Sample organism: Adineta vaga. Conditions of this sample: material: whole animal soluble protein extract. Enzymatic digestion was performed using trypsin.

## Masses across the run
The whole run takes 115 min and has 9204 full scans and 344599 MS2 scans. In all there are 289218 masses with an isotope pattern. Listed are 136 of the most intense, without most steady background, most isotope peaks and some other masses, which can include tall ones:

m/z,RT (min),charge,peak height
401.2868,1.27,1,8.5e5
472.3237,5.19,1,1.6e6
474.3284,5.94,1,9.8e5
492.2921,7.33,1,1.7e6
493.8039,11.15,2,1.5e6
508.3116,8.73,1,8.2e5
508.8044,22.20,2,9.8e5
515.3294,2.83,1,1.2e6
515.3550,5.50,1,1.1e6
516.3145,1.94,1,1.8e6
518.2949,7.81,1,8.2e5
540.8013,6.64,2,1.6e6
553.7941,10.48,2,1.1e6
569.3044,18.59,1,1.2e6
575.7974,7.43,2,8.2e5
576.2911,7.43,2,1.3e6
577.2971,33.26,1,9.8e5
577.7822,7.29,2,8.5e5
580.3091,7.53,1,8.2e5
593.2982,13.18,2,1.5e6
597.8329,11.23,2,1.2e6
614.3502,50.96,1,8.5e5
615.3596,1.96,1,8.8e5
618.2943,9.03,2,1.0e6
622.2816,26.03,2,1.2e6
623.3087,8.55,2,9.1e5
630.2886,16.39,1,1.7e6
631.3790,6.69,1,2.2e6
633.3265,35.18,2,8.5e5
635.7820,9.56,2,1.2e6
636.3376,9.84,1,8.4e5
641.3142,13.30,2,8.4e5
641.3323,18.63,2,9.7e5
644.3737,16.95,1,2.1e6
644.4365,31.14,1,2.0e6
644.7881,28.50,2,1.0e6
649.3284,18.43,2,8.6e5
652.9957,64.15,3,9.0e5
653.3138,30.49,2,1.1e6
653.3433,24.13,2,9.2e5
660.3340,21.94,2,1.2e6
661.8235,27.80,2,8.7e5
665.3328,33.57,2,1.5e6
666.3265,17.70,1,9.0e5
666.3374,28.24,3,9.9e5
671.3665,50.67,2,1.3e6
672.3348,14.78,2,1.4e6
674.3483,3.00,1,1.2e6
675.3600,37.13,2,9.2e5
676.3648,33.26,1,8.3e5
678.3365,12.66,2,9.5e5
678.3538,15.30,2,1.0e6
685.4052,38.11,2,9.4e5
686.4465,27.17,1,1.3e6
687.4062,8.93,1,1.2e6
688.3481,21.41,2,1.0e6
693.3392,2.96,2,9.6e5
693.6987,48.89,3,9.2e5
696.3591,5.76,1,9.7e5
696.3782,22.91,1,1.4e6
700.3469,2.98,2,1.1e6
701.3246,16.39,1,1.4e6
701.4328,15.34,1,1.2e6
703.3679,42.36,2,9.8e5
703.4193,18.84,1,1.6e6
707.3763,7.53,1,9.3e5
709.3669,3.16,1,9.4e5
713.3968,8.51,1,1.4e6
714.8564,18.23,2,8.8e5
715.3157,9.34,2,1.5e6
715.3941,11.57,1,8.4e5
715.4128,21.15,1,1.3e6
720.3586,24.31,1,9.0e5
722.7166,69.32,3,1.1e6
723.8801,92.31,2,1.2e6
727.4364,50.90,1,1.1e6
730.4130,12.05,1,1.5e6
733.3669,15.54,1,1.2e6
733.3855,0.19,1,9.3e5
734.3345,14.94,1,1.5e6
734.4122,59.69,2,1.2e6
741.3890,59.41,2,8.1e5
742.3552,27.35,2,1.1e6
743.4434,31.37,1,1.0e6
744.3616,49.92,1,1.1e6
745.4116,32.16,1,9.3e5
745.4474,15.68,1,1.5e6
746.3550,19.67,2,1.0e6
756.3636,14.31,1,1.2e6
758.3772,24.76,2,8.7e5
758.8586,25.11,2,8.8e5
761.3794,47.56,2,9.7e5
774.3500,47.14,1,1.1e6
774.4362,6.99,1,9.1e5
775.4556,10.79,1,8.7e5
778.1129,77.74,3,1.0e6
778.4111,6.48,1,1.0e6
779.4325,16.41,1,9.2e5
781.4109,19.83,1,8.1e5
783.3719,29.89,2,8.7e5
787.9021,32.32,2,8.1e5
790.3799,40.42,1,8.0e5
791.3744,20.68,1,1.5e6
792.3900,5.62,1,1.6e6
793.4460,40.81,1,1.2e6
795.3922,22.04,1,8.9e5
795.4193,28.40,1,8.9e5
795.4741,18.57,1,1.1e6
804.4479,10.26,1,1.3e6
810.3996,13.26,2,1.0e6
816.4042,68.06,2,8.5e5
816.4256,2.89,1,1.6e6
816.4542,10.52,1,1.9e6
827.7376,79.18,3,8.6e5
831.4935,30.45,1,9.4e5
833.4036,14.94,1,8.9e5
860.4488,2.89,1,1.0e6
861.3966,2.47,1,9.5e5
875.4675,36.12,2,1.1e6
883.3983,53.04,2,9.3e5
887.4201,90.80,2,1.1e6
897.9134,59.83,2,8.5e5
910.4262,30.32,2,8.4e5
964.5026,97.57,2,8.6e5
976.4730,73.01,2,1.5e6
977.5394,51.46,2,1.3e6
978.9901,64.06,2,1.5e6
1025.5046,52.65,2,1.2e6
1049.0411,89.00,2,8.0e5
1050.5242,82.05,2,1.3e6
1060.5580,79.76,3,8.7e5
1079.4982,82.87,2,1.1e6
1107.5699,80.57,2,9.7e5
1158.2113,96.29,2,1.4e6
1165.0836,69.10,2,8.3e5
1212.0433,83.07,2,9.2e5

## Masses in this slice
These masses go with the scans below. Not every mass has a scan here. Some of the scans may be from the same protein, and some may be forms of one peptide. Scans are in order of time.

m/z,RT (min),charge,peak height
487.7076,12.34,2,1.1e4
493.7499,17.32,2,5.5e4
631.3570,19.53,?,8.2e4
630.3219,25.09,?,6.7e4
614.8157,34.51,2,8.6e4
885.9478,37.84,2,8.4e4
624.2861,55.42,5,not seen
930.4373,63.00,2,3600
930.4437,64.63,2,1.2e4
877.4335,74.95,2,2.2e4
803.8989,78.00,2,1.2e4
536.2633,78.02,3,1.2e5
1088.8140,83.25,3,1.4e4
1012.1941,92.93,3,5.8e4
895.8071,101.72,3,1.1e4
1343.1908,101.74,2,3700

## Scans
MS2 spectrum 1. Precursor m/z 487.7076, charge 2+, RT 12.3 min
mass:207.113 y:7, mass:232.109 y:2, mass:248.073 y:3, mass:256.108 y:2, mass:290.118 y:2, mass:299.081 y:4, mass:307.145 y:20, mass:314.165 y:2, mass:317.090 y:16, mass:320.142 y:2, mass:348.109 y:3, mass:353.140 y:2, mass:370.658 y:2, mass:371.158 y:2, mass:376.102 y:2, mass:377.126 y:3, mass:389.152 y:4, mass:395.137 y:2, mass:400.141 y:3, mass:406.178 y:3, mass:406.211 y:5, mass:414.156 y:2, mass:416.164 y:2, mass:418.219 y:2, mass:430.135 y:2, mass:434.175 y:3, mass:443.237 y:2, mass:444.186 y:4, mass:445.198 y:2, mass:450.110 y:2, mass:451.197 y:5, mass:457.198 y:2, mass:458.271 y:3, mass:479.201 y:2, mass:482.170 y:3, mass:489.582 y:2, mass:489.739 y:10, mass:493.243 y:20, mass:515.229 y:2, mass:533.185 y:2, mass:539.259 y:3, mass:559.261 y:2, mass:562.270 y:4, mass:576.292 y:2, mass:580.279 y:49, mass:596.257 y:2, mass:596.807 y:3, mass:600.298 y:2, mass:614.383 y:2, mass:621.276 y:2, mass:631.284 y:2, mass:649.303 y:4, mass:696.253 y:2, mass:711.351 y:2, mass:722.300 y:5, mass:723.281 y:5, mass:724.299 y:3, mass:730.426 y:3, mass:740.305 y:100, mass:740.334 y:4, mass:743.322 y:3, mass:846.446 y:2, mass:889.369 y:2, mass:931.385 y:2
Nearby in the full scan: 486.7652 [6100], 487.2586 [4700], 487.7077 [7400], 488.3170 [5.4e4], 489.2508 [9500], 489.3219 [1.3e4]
Matched peaks:
307.145 y2 +C[Carbamidomethyl]K
406.211 y3 +V
493.243 y4 +S
580.279 y5 +S
740.305 y6 +C[Carbamidomethyl]
370.658 y6^2+
444.186 y7^2+ +F
395.137 b3 +SFC[Carbamidomethyl]
482.170 b4 +S
290.118 y2-NH3
562.270 y5-H2O
722.300 y6-H2O
723.281 y6-NH3
377.126 b3-H2O
207.113 a2
Call: SFC[Carbamidomethyl]SSVC[Carbamidomethyl]K 99%
Protein: Uncharacterized protein (XAT740_LOCUS32533, A0A815J1Q5, Adineta ricciae)

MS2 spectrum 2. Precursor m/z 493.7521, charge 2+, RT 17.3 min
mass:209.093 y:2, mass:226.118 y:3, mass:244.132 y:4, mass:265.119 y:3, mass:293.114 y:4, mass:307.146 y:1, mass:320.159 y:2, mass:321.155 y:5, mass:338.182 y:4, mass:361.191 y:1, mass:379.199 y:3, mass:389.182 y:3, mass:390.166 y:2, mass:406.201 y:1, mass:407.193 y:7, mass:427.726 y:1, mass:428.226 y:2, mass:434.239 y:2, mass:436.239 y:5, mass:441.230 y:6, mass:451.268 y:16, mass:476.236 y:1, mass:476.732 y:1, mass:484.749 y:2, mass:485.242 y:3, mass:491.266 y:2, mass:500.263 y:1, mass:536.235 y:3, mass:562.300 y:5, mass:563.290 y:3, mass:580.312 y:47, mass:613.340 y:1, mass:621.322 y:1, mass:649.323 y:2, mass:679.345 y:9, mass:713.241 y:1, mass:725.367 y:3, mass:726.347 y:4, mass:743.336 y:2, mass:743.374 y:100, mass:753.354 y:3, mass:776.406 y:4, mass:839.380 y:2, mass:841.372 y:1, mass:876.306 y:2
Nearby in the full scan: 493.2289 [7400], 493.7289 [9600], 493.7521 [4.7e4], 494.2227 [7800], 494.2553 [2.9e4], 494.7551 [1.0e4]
Matched peaks:
338.182 y2 +YR
451.268 y3 +I
580.312 y4 +E
743.374 y5 +Y
436.239 y6^2+ +K
244.132 b2 +DK
407.193 b3 +Y
536.235 b4 +E
649.323 b5 +I
321.155 y2-NH3
434.239 y3-NH3
562.300 y4-H2O
563.290 y4-NH3
725.367 y5-H2O
726.347 y5-NH3
427.726 y6-NH3^2+
226.118 b2-H2O
389.182 b3-H2O
390.166 b3-NH3
379.199 a3
621.322 a5
484.749 p-H2O^2+
485.242 p-NH3^2+
265.119 YE-CO internal
293.114 YE internal
406.201 YEI internal
Call: DKYEIYR 99%
Protein: Uncharacterized protein (XAT740_LOCUS32533, A0A815J1Q5, Adineta ricciae)

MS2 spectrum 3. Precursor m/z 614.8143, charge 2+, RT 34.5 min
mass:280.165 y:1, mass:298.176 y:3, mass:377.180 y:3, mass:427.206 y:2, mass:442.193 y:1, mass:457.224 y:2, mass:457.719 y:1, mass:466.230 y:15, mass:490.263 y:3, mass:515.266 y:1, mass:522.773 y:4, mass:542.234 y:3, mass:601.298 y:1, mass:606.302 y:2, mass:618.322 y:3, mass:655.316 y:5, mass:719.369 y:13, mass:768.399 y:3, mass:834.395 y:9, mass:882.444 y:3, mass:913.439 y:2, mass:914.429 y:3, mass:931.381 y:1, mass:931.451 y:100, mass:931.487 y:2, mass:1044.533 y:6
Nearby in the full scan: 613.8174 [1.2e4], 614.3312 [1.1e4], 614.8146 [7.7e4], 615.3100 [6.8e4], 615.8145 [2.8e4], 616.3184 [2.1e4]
Matched peaks:
618.322 y5
719.369 y6 +T
834.395 y7 +D
931.451 y8 +P
466.230 y8^2+
1044.533 y9 +I
522.773 y9^2+
298.176 b3 +SPI
601.298 y5-NH3
913.439 y8-H2O
914.429 y8-NH3
457.224 y8-H2O^2+
457.719 y8-NH3^2+
280.165 b3-H2O
606.302 p-NH3^2+
Call: SPIPDTNLSER 99%
Protein: Uncharacterized protein (XAT740_LOCUS32533, A0A815J1Q5, Adineta ricciae)

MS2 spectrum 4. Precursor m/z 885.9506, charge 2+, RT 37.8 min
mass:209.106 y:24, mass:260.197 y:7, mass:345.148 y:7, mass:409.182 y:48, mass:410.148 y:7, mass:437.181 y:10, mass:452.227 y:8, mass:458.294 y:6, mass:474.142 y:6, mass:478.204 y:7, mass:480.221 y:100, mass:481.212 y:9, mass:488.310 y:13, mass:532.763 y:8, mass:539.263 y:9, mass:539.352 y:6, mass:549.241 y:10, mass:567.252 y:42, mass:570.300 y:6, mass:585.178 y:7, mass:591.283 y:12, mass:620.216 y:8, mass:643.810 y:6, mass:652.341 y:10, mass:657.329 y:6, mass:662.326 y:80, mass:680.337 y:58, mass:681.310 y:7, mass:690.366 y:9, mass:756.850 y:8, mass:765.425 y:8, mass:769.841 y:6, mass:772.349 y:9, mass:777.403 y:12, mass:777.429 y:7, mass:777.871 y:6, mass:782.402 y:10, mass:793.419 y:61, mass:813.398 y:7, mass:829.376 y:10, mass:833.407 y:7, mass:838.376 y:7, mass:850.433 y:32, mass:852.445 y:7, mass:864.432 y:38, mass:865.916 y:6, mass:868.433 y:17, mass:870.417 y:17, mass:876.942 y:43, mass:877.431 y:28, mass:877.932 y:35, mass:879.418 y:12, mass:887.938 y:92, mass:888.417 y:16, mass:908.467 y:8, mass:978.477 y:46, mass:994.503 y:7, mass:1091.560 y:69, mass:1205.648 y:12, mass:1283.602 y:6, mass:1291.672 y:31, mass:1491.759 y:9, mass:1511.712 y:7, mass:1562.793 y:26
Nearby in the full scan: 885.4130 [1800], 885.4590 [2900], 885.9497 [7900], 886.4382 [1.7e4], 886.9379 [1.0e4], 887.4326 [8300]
Matched peaks: none made
Call: no reliable match

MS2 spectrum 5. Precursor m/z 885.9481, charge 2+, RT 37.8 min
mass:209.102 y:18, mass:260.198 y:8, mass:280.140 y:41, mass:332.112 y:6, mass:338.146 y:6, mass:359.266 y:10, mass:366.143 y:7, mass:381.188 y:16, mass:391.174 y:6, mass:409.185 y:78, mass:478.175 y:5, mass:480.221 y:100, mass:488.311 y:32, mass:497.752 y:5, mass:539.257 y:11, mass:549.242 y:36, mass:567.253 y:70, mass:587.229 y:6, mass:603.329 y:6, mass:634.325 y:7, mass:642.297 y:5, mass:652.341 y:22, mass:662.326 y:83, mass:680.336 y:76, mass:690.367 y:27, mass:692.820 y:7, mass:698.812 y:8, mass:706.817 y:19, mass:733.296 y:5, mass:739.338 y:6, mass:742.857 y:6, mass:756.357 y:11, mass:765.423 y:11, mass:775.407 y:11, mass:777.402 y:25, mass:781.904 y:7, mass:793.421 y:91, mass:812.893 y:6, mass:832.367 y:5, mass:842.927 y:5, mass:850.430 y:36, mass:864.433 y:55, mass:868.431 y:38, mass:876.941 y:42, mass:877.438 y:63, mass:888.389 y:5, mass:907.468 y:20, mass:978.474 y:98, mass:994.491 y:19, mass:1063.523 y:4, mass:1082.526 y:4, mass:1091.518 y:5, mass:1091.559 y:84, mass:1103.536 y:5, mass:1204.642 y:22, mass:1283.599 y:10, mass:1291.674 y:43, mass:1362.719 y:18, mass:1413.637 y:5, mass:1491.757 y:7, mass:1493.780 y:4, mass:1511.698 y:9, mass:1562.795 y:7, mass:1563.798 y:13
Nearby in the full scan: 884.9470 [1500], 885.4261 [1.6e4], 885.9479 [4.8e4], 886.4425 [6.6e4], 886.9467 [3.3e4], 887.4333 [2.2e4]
Matched peaks: none made
Call: no reliable match

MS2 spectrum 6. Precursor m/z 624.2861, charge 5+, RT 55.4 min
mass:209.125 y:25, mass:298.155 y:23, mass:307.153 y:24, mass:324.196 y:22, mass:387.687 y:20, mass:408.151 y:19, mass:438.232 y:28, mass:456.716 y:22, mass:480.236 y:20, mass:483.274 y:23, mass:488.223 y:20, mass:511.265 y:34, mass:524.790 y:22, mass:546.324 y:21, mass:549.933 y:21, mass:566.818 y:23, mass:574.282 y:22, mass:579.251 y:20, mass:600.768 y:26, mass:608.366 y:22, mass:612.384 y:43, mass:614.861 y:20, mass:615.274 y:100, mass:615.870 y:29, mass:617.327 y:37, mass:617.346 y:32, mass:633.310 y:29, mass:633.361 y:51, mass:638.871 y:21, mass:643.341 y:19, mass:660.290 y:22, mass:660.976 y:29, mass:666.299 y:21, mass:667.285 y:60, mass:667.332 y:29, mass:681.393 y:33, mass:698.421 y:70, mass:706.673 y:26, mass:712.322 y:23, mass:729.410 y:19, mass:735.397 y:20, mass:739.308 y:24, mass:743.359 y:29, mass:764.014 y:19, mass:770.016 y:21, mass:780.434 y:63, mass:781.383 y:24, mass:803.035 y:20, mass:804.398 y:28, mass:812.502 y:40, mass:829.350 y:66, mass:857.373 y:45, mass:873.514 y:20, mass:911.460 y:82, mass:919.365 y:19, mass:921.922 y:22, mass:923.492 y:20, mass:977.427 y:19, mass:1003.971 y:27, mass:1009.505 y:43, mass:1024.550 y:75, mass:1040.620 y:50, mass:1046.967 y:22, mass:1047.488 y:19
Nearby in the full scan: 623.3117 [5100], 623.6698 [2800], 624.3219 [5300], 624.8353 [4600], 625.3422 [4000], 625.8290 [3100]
Matched peaks:
579.251 y5
666.299 y6 +S
829.350 y7 +Y
739.308 y12^2+
857.373 y14^2+ +HV
660.290 y16^3+ +HQ
615.274 b6
712.322 b7 +P
Call: MAGHFAPVNTIHQHVC[Carbamidomethyl]GFHFYSGDMTR 90%
Protein: DUF1264-domain-containing protein (XAT740_LOCUS49801, A0A816C3G3, Adineta ricciae)

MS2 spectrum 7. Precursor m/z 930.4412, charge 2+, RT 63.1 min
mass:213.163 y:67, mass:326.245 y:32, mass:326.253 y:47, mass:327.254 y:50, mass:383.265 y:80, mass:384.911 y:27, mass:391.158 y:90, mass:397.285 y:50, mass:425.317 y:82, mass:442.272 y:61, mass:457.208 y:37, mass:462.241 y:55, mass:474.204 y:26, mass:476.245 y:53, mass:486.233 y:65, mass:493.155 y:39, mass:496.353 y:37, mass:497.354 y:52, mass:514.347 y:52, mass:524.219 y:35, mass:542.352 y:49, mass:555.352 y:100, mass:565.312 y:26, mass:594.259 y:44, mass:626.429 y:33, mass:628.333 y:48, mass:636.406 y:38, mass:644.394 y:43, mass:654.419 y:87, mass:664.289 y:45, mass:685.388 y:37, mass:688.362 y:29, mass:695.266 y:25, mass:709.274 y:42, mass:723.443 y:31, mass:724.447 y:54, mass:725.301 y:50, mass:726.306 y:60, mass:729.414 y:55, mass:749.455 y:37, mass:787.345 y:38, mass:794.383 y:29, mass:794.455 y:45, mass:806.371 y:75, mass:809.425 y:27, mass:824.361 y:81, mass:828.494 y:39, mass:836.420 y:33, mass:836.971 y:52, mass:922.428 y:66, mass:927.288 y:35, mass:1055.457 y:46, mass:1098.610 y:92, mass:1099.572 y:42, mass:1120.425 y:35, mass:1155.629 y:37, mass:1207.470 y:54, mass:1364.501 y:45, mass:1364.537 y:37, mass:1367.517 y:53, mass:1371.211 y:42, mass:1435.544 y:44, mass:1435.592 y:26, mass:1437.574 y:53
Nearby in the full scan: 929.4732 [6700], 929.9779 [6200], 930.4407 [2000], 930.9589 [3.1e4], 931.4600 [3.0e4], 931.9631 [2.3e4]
Matched peaks:
594.259 y5
725.301 y6 +M
1364.537 y12
1435.544 y13 +A
824.361 y15^2+ +IV
213.163 b2 +LV
326.245 b3 +I
425.317 b4 +V
496.353 b5 +A
654.419 b7 +GT
828.494 b9 +SS
709.274 y13-H2O^2+
636.406 b7-H2O
723.443 b8-H2O
626.429 a7
383.265 VIVA internal
Call: LVIVAGTSSC[Carbamidomethyl]FMAC[Carbamidomethyl]SEK 99%
Protein: a variant or close relative of Uncharacterized protein (XAT740_LOCUS32533, A0A815J1Q5, Adineta ricciae)

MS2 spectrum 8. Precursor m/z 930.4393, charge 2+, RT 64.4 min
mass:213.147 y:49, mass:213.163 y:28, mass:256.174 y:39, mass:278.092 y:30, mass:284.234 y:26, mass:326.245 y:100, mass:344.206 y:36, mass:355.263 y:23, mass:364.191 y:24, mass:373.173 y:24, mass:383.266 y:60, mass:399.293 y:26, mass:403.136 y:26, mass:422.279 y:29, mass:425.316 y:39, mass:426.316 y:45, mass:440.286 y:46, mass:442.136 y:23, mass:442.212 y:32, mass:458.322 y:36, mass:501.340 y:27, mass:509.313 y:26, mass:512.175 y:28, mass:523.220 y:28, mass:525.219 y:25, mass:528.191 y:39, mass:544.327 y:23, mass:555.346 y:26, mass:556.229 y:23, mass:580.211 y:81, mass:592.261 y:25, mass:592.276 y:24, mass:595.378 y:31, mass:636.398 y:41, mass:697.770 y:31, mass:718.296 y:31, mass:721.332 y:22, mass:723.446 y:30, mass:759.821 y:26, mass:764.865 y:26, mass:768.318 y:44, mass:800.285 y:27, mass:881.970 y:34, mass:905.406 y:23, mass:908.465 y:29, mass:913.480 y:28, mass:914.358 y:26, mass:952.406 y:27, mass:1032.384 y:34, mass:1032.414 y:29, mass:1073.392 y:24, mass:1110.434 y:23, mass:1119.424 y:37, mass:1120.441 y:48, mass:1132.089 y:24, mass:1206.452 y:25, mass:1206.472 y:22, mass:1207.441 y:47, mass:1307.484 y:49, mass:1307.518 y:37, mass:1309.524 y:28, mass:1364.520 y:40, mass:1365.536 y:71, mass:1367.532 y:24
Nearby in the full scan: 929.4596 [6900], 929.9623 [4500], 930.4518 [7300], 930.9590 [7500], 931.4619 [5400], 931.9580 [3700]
Same precursor as scan 7. The peaks in common include that scan's b2, b3, b4 and y12.
Matched peaks:
523.220 y4
1032.384 y8
1119.424 y9 +S
1206.452 y10 +S
1307.518 y11 +T
1364.520 y12 +G
718.296 y13^2+ +A
213.163 b2 +LV
326.245 b3 +I
425.316 b4 +V
636.398 b7-H2O
723.446 b8-H2O
383.266 VIVA internal
Call: LVIVAGTSSC[Carbamidomethyl]FMAC[Carbamidomethyl]SEK 99%
Protein: a variant or close relative of Uncharacterized protein (XAT740_LOCUS32533, A0A815J1Q5, Adineta ricciae)

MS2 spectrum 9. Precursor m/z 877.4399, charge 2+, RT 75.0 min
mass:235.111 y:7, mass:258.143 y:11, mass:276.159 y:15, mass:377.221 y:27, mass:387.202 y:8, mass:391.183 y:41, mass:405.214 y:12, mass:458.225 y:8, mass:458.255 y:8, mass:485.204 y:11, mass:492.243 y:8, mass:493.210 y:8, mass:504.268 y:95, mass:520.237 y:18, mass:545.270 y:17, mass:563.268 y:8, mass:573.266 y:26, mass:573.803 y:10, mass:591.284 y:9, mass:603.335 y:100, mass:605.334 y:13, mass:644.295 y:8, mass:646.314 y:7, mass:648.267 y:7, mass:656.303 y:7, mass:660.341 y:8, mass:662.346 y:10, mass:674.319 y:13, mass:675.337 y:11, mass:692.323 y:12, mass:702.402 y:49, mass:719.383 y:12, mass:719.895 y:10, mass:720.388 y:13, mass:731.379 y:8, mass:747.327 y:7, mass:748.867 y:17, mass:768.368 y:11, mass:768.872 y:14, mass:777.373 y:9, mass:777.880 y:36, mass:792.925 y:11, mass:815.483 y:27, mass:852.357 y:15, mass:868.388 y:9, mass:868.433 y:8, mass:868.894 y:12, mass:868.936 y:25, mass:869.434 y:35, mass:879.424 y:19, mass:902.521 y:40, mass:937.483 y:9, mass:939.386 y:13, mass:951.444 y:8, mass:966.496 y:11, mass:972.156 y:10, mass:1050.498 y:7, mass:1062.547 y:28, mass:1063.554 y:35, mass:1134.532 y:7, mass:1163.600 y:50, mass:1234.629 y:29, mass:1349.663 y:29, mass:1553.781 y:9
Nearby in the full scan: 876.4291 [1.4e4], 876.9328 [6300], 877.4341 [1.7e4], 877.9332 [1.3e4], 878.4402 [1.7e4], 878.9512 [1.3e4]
Matched peaks: none made
Call: none found

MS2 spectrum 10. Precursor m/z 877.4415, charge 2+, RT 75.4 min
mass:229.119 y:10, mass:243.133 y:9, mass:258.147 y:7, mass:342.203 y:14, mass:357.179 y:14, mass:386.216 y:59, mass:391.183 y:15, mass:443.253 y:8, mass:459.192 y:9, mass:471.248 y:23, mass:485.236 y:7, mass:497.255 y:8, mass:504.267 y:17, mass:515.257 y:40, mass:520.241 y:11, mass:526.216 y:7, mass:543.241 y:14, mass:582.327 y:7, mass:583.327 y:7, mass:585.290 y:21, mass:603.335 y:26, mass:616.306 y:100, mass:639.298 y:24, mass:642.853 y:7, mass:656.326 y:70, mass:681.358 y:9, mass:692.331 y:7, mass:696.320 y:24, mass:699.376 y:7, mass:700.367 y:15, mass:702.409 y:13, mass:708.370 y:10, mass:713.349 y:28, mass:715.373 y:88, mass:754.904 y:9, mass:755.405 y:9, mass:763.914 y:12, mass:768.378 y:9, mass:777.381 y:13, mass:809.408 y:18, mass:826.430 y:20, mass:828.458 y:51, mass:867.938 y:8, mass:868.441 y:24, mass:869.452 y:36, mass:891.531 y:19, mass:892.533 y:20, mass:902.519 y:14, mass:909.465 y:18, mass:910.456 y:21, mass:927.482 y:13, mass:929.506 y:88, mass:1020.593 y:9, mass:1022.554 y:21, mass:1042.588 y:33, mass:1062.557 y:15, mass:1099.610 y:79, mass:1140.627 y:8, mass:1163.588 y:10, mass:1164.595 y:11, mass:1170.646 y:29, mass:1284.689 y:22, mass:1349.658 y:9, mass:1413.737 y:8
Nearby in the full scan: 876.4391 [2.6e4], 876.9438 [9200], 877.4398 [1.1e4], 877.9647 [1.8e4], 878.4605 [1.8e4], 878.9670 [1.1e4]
Matched peaks: none made
Call: no reliable match

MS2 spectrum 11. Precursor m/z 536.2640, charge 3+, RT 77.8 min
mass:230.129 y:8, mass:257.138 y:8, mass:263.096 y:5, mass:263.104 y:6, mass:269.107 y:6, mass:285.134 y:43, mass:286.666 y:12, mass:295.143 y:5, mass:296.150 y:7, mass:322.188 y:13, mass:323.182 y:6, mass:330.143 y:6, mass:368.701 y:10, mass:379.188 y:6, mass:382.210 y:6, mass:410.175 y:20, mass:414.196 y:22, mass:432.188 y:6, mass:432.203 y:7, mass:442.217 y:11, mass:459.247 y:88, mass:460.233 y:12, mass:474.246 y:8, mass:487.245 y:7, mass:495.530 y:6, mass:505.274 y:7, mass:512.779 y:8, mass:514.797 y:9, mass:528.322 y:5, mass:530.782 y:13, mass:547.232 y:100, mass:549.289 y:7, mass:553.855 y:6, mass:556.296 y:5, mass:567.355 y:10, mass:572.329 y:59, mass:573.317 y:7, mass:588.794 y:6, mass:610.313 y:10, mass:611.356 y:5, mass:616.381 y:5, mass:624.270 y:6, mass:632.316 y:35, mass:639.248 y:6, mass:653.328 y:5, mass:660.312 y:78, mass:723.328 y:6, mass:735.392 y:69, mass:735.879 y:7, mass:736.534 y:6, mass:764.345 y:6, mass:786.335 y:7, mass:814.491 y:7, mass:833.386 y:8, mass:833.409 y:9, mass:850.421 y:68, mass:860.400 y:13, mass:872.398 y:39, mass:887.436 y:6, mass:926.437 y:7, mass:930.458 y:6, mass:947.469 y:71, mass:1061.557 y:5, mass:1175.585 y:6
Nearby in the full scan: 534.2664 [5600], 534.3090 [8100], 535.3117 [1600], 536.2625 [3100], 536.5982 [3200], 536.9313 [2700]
Matched peaks:
322.188 y2 +FR
459.247 y3 +H
230.129 y3^2+
572.329 y4 +L
286.666 y4^2+
735.392 y5 +Y
850.421 y6 +D
947.469 y7 +P
474.246 y7^2+
530.782 y8^2+ +L
1175.585 y9 +D
285.134 b2 +HF
432.203 b3 +F
547.232 b4 +D
660.312 b5 +L
379.188 b6^2+ +P
872.398 b7 +D
442.217 y3-NH3
833.386 y6-NH3
930.458 y7-NH3
653.328 y10-NH3^2+
414.196 b3-H2O
257.138 a2
632.316 a5
263.104 FD internal
295.143 FF internal
Call: HFFDLPDYLHFR 99%
Protein: Uncharacterized protein (XAT740_LOCUS32533, A0A815J1Q5, Adineta ricciae)

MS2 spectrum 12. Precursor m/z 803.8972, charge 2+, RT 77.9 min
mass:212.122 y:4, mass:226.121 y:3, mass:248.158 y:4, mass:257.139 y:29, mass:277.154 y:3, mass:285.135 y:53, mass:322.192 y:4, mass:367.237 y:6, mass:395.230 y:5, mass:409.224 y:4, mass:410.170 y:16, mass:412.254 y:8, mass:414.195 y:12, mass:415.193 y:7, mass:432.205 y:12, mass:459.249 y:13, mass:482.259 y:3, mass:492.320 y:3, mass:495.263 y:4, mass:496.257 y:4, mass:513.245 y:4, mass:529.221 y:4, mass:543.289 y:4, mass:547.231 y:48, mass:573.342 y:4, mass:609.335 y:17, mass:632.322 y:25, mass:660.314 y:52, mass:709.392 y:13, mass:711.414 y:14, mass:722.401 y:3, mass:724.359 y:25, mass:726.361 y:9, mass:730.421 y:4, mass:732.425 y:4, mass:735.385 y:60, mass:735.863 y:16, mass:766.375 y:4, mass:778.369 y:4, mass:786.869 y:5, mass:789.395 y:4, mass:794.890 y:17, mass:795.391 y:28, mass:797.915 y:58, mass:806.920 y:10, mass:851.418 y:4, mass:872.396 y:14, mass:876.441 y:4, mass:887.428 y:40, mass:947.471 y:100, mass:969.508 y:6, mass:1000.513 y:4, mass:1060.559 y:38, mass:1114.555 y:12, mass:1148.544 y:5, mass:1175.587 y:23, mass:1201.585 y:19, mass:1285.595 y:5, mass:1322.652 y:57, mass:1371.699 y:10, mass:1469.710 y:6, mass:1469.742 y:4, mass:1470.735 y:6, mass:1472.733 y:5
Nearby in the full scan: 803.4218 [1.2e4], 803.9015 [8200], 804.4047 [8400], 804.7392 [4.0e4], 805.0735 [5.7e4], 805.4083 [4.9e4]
The same neutral mass as scan 11, at another charge and at about the same time. The peaks in common include that scan's b4, b5, b7, y2, y3, y5, y7 and y9.
Matched peaks:
322.192 y2 +FR
459.249 y3 +H
735.385 y5 +YL
947.471 y7 +PD
1060.559 y8 +L
1175.587 y9 +D
1322.652 y10 +F
1469.710 y11 +F
285.135 b2 +HF
432.205 b3 +F
547.231 b4 +D
660.314 b5 +L
872.396 b7 +PD
1148.544 b9 +YL
1285.595 b10 +H
726.361 y11-H2O^2+
414.195 b3-H2O
529.221 b4-H2O
257.139 a2
632.322 a5
794.890 p-H2O^2+
795.391 p-NH3^2+
277.154 YL internal
410.170 FFD internal
Call: HFFDLPDYLHFR 99%
Protein: Uncharacterized protein (XAT740_LOCUS32533, A0A815J1Q5, Adineta ricciae)

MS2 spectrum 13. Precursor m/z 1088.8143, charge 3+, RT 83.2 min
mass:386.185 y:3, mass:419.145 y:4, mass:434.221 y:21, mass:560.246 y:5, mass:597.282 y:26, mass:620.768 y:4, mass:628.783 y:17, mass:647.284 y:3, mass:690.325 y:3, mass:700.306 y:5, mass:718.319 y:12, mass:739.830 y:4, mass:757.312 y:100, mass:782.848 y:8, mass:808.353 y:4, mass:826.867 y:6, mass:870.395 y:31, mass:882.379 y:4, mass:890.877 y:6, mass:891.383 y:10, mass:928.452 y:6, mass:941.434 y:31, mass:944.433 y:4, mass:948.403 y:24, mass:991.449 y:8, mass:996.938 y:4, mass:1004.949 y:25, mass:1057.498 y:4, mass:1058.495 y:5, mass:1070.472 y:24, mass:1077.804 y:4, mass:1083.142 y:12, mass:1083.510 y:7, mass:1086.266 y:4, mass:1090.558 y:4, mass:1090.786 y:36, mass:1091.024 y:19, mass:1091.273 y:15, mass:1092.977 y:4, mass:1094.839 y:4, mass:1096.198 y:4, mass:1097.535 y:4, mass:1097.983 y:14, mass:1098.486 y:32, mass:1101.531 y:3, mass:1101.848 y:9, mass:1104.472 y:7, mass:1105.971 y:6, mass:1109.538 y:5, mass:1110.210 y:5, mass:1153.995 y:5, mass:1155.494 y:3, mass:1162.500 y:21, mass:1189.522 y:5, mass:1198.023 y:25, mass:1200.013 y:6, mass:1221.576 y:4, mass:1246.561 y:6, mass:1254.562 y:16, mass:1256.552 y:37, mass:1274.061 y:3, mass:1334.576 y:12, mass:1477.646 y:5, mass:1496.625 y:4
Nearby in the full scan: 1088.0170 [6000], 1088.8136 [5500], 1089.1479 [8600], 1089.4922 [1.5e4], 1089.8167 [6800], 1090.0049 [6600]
Matched peaks:
434.221 y3 +C[Carbamidomethyl]VR
597.282 y4 +Y
757.312 y5 +C[Carbamidomethyl]
870.395 y6 +I
941.434 y7 +A
1070.472 y8 +Q[Deamidated]
1256.552 y9 +W
628.783 y9^2+
1104.472 y17^2+
1274.061 y20^2+ +PLE
386.185 b3 +TFH
560.246 b5 +SS
647.284 b6 +S
718.319 b7 +A
928.452 b9 +PL
1057.498 b10 +E
1477.646 b13 +YEQ
782.848 b14^2+ +S
890.877 b16^2+ +SE
948.403 b17^2+ +D
1004.949 b18^2+ +I
1097.983 b19^2+ +W
1162.500 b20^2+ +Q[Deamidated]
1198.023 b21^2+ +A
1254.562 b22^2+ +I
1334.576 b23^2+ +C[Carbamidomethyl]
700.306 b7-H2O
882.379 b16-NH3^2+
1153.995 b20-NH3^2+
1189.522 b21-NH3^2+
690.325 a7
1083.142 p-NH3^3+
891.383 b16^2+ isotope
1058.495 b10 isotope
1098.486 b19^2+ isotope
Call: TFHSSSAPLEYEQSSEDIWQ[Deamidated]AIC[Carbamidomethyl]YC[Carbamidomethyl]VR 99%
Protein: Uncharacterized protein (XAT740_LOCUS32533, A0A815J1Q5, Adineta ricciae)

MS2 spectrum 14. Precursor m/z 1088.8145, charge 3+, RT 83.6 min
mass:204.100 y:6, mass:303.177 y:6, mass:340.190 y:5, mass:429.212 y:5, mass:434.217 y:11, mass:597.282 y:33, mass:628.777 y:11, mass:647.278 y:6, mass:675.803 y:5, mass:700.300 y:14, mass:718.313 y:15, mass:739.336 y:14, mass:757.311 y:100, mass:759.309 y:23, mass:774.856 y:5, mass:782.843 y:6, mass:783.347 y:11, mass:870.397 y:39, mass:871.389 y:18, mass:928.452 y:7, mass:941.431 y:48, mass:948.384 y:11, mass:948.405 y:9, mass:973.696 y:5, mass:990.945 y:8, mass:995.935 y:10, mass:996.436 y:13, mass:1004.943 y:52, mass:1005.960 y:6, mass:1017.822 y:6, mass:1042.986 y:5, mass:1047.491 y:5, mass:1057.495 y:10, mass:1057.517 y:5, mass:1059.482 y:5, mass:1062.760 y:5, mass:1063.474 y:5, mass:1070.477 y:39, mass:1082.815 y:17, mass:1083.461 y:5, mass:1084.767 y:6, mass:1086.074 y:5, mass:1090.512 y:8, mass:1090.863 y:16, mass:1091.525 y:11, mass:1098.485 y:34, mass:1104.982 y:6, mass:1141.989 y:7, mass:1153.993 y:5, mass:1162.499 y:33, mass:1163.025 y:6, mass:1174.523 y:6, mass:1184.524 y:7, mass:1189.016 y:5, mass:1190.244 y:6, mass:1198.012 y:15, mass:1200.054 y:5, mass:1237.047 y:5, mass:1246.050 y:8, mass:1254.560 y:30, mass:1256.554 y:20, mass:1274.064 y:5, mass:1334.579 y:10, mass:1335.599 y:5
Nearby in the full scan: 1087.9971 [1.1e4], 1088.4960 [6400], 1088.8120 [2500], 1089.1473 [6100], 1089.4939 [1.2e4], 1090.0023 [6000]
Same precursor as scan 13 and at about the same time. Recurring here: scan 13's y4, y5, y6, y7, y8, y9, y9^2+ and y20^2+.
Matched peaks:
434.217 y3 +C[Carbamidomethyl]VR
597.282 y4 +Y
757.311 y5 +C[Carbamidomethyl]
870.397 y6 +I
941.431 y7 +A
1070.477 y8 +Q[Deamidated]
1256.554 y9 +W
628.777 y9^2+
1274.064 y20^2+
647.278 b6
718.313 b7 +A
928.452 b9 +PL
1057.495 b10 +E
739.336 b13^2+ +YEQ
782.843 b14^2+ +S
948.405 b17^2+ +SED
1004.943 b18^2+ +I
1162.499 b20^2+ +WQ[Deamidated]
1198.012 b21^2+ +A
1254.560 b22^2+ +I
1334.579 b23^2+ +C[Carbamidomethyl]
700.300 b7-H2O
995.935 b18-H2O^2+
996.436 b18-NH3^2+
1153.993 b20-NH3^2+
1189.016 b21-H2O^2+
1246.050 b22-NH3^2+
1082.815 p-H2O^3+
429.212 IWQ[Deamidated] internal
Call: TFHSSSAPLEYEQSSEDIWQ[Deamidated]AIC[Carbamidomethyl]YC[Carbamidomethyl]VR 99%
Protein: Uncharacterized protein (XAT740_LOCUS32533, A0A815J1Q5, Adineta ricciae)

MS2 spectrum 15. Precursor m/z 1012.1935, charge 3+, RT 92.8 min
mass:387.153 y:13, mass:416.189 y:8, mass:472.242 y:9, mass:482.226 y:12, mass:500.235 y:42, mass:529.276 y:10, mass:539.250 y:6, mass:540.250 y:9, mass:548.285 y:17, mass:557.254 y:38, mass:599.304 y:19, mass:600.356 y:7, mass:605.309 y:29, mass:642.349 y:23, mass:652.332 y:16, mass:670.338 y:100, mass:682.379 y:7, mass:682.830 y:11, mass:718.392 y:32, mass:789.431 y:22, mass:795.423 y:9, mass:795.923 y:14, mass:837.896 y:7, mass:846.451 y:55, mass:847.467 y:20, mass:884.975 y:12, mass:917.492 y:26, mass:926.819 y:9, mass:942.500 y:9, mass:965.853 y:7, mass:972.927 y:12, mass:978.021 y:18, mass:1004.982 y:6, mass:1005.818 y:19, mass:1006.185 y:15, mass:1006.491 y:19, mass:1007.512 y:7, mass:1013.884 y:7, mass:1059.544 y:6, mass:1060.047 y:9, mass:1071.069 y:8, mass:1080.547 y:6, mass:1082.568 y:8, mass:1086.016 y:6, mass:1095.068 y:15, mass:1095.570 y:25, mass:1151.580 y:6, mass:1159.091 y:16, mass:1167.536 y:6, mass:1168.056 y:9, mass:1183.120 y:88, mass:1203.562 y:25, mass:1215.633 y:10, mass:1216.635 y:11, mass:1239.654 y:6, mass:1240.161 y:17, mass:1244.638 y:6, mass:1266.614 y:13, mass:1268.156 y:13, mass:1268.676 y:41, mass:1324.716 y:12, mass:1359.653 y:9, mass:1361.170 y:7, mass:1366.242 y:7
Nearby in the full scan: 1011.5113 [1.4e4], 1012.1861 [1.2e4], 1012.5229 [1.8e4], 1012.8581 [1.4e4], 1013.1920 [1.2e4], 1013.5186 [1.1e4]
Matched peaks:
548.285 y5
605.309 y6 +G
718.392 y7 +L
789.431 y8 +A
846.451 y9 +G
917.492 y10 +A
1080.547 y11 +Y
1151.580 y12 +A
1266.614 y13 +D
795.423 y16^2+ +PLI
1183.120 y24^2+
1239.654 y25^2+ +L
1268.156 y26^2+ +G
1324.716 y27^2+ +L
387.153 b4
500.235 b5 +L
557.254 b6 +G
670.338 b7 +L
884.975 b18^2+
942.500 b19^2+ +D
978.021 b20^2+ +A
1059.544 b21^2+ +Y
1095.068 b22^2+ +A
1159.091 b24^2+ +GA
1215.633 b25^2+ +L
482.226 b5-H2O
539.250 b6-H2O
652.332 b7-H2O
642.349 b13-H2O^2+
472.242 a5
1006.185 p-H2O^3+
795.923 y16^2+ isotope
1060.047 b21^2+ isotope
1095.570 b22^2+ isotope
1240.161 y25^2+ isotope
Call: AADELGLPQGIHVGSPLIDAYAGALGGLAC[Carbamidomethyl]K 90%
Protein: a variant or close relative of Uncharacterized protein (XAT740_LOCUS32533, A0A815J1Q5, Adineta ricciae)

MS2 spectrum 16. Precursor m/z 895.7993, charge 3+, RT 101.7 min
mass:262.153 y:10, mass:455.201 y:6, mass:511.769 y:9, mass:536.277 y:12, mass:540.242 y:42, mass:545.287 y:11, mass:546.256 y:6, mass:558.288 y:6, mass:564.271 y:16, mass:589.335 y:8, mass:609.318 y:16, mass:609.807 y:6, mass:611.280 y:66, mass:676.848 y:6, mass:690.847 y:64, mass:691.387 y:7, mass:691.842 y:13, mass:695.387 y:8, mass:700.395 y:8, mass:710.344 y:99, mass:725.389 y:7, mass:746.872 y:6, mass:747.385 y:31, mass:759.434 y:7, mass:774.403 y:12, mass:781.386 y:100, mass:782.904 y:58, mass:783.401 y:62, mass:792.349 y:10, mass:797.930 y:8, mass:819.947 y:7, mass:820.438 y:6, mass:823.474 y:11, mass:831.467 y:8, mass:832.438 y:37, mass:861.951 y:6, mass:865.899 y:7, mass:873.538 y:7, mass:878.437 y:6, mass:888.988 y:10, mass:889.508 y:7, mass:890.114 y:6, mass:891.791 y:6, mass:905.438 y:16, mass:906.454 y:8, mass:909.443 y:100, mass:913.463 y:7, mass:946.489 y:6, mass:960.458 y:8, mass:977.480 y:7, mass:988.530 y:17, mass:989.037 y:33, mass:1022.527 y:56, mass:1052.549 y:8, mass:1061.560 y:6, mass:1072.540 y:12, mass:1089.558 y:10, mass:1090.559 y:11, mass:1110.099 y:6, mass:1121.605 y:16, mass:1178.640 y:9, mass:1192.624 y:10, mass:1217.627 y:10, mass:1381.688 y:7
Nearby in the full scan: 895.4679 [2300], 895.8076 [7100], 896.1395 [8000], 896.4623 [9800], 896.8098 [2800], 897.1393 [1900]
Matched peaks:
262.153 y2 +SR
540.242 y4 +YD
611.280 y5 +A
710.344 y6 +V
781.386 y7 +A
909.443 y8 +Q
1022.527 y9 +I
511.769 y9^2+
1121.605 y10 +V
1192.624 y11 +A
1061.560 y19^2+
564.271 b5
792.349 b7 +NN
905.438 b8 +L
1089.558 b10 +AI
1217.627 b11 +Q
1052.549 y19-H2O^2+
546.256 b5-H2O
1072.540 b10-NH3
890.114 p-NH3^3+
1090.559 b10 isotope
Call: FDTSLNNLAIQYLAVIQAVAYDSR 99%
Protein: Uncharacterized protein (XAT740_LOCUS32533, A0A815J1Q5, Adineta ricciae)

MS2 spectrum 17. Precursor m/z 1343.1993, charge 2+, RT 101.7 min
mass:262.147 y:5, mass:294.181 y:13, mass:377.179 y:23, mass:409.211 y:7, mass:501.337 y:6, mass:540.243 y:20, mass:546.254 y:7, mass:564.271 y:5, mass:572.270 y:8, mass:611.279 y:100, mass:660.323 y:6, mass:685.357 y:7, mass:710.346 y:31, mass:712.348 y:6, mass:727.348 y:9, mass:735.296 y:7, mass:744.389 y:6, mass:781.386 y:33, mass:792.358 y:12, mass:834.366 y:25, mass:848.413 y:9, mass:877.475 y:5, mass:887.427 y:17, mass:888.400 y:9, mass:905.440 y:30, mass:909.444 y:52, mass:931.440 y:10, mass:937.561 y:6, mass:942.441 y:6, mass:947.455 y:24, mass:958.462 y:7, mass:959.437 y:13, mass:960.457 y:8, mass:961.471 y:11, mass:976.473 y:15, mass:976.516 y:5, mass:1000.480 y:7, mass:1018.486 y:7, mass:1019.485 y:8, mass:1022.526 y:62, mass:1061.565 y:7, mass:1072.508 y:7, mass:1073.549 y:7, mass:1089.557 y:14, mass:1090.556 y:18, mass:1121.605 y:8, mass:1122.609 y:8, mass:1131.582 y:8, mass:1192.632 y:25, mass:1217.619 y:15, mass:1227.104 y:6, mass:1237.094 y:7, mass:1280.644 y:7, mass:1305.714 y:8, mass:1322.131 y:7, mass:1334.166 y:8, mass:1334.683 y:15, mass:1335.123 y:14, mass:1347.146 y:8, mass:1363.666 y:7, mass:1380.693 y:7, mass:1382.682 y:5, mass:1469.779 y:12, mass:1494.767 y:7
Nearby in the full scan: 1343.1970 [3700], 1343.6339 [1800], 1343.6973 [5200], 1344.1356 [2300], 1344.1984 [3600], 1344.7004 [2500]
Same neutral mass as scan 16, at another charge and at about the same time. Shared peaks include that scan's y5, y6, y7, y8, y9, y10, y11 and y19^2+.
Matched peaks:
262.147 y2 +SR
377.179 y3 +D
540.243 y4 +Y
611.279 y5 +A
710.346 y6 +V
781.386 y7 +A
909.444 y8 +Q
1022.526 y9 +I
1121.605 y10 +V
1192.632 y11 +A
1305.714 y12 +L
1061.565 y19^2+
564.271 b5
792.358 b7 +NN
905.440 b8 +L
976.473 b9 +A
1089.557 b10 +I
1217.619 b11 +Q
1380.693 b12 +Y
546.254 b5-H2O
887.427 b8-H2O
888.400 b8-NH3
958.462 b9-H2O
959.437 b9-NH3
1363.666 b12-NH3
1334.683 p-NH3^2+
1090.556 b10 isotope
1122.609 y10 isotope
Call: FDTSLNNLAIQYLAVIQAVAYDSR 99%
Protein: Uncharacterized protein (XAT740_LOCUS32533, A0A815J1Q5, Adineta ricciae)

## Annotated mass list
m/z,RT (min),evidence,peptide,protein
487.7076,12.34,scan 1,SFC[Carbamidomethyl]SSVC[Carbamidomethyl]K,Uncharacterized protein (A0A815J1Q5)
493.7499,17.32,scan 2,DKYEIYR,Uncharacterized protein (A0A815J1Q5)
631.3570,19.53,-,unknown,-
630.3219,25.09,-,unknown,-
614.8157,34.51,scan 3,SPIPDTNLSER,Uncharacterized protein (A0A815J1Q5)
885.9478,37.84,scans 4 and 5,unknown,-
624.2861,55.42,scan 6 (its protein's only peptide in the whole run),MAGHFAPVNTIHQHVC[Carbamidomethyl]GFHFYSGDMTR,DUF1264-domain-containing protein (A0A816C3G3) (rests on one peptide)
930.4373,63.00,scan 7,LVIVAGTSSC[Carbamidomethyl]FMAC[Carbamidomethyl]SEK,a variant or close relative of Uncharacterized protein (A0A815J1Q5)
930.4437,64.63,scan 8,LVIVAGTSSC[Carbamidomethyl]FMAC[Carbamidomethyl]SEK,a variant or close relative of Uncharacterized protein (A0A815J1Q5)
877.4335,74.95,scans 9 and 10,unknown,-
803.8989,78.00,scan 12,HFFDLPDYLHFR,Uncharacterized protein (A0A815J1Q5)
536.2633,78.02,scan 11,HFFDLPDYLHFR,Uncharacterized protein (A0A815J1Q5)
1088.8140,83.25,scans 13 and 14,TFHSSSAPLEYEQSSEDIWQ[Deamidated]AIC[Carbamidomethyl]YC[Carbamidomethyl]VR,Uncharacterized protein (A0A815J1Q5)
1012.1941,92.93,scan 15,AADELGLPQGIHVGSPLIDAYAGALGGLAC[Carbamidomethyl]K,a variant or close relative of Uncharacterized protein (A0A815J1Q5)
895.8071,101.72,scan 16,FDTSLNNLAIQYLAVIQAVAYDSR,Uncharacterized protein (A0A815J1Q5)
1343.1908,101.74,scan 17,FDTSLNNLAIQYLAVIQAVAYDSR,Uncharacterized protein (A0A815J1Q5)

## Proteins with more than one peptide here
- Scans 1, 2, 3, 7, 8, 11, 12, 13, 14, 15, 16 and 17: 8 peptides of Uncharacterized protein (XAT740_LOCUS32533, A0A815J1Q5, Adineta ricciae) or of its close relatives.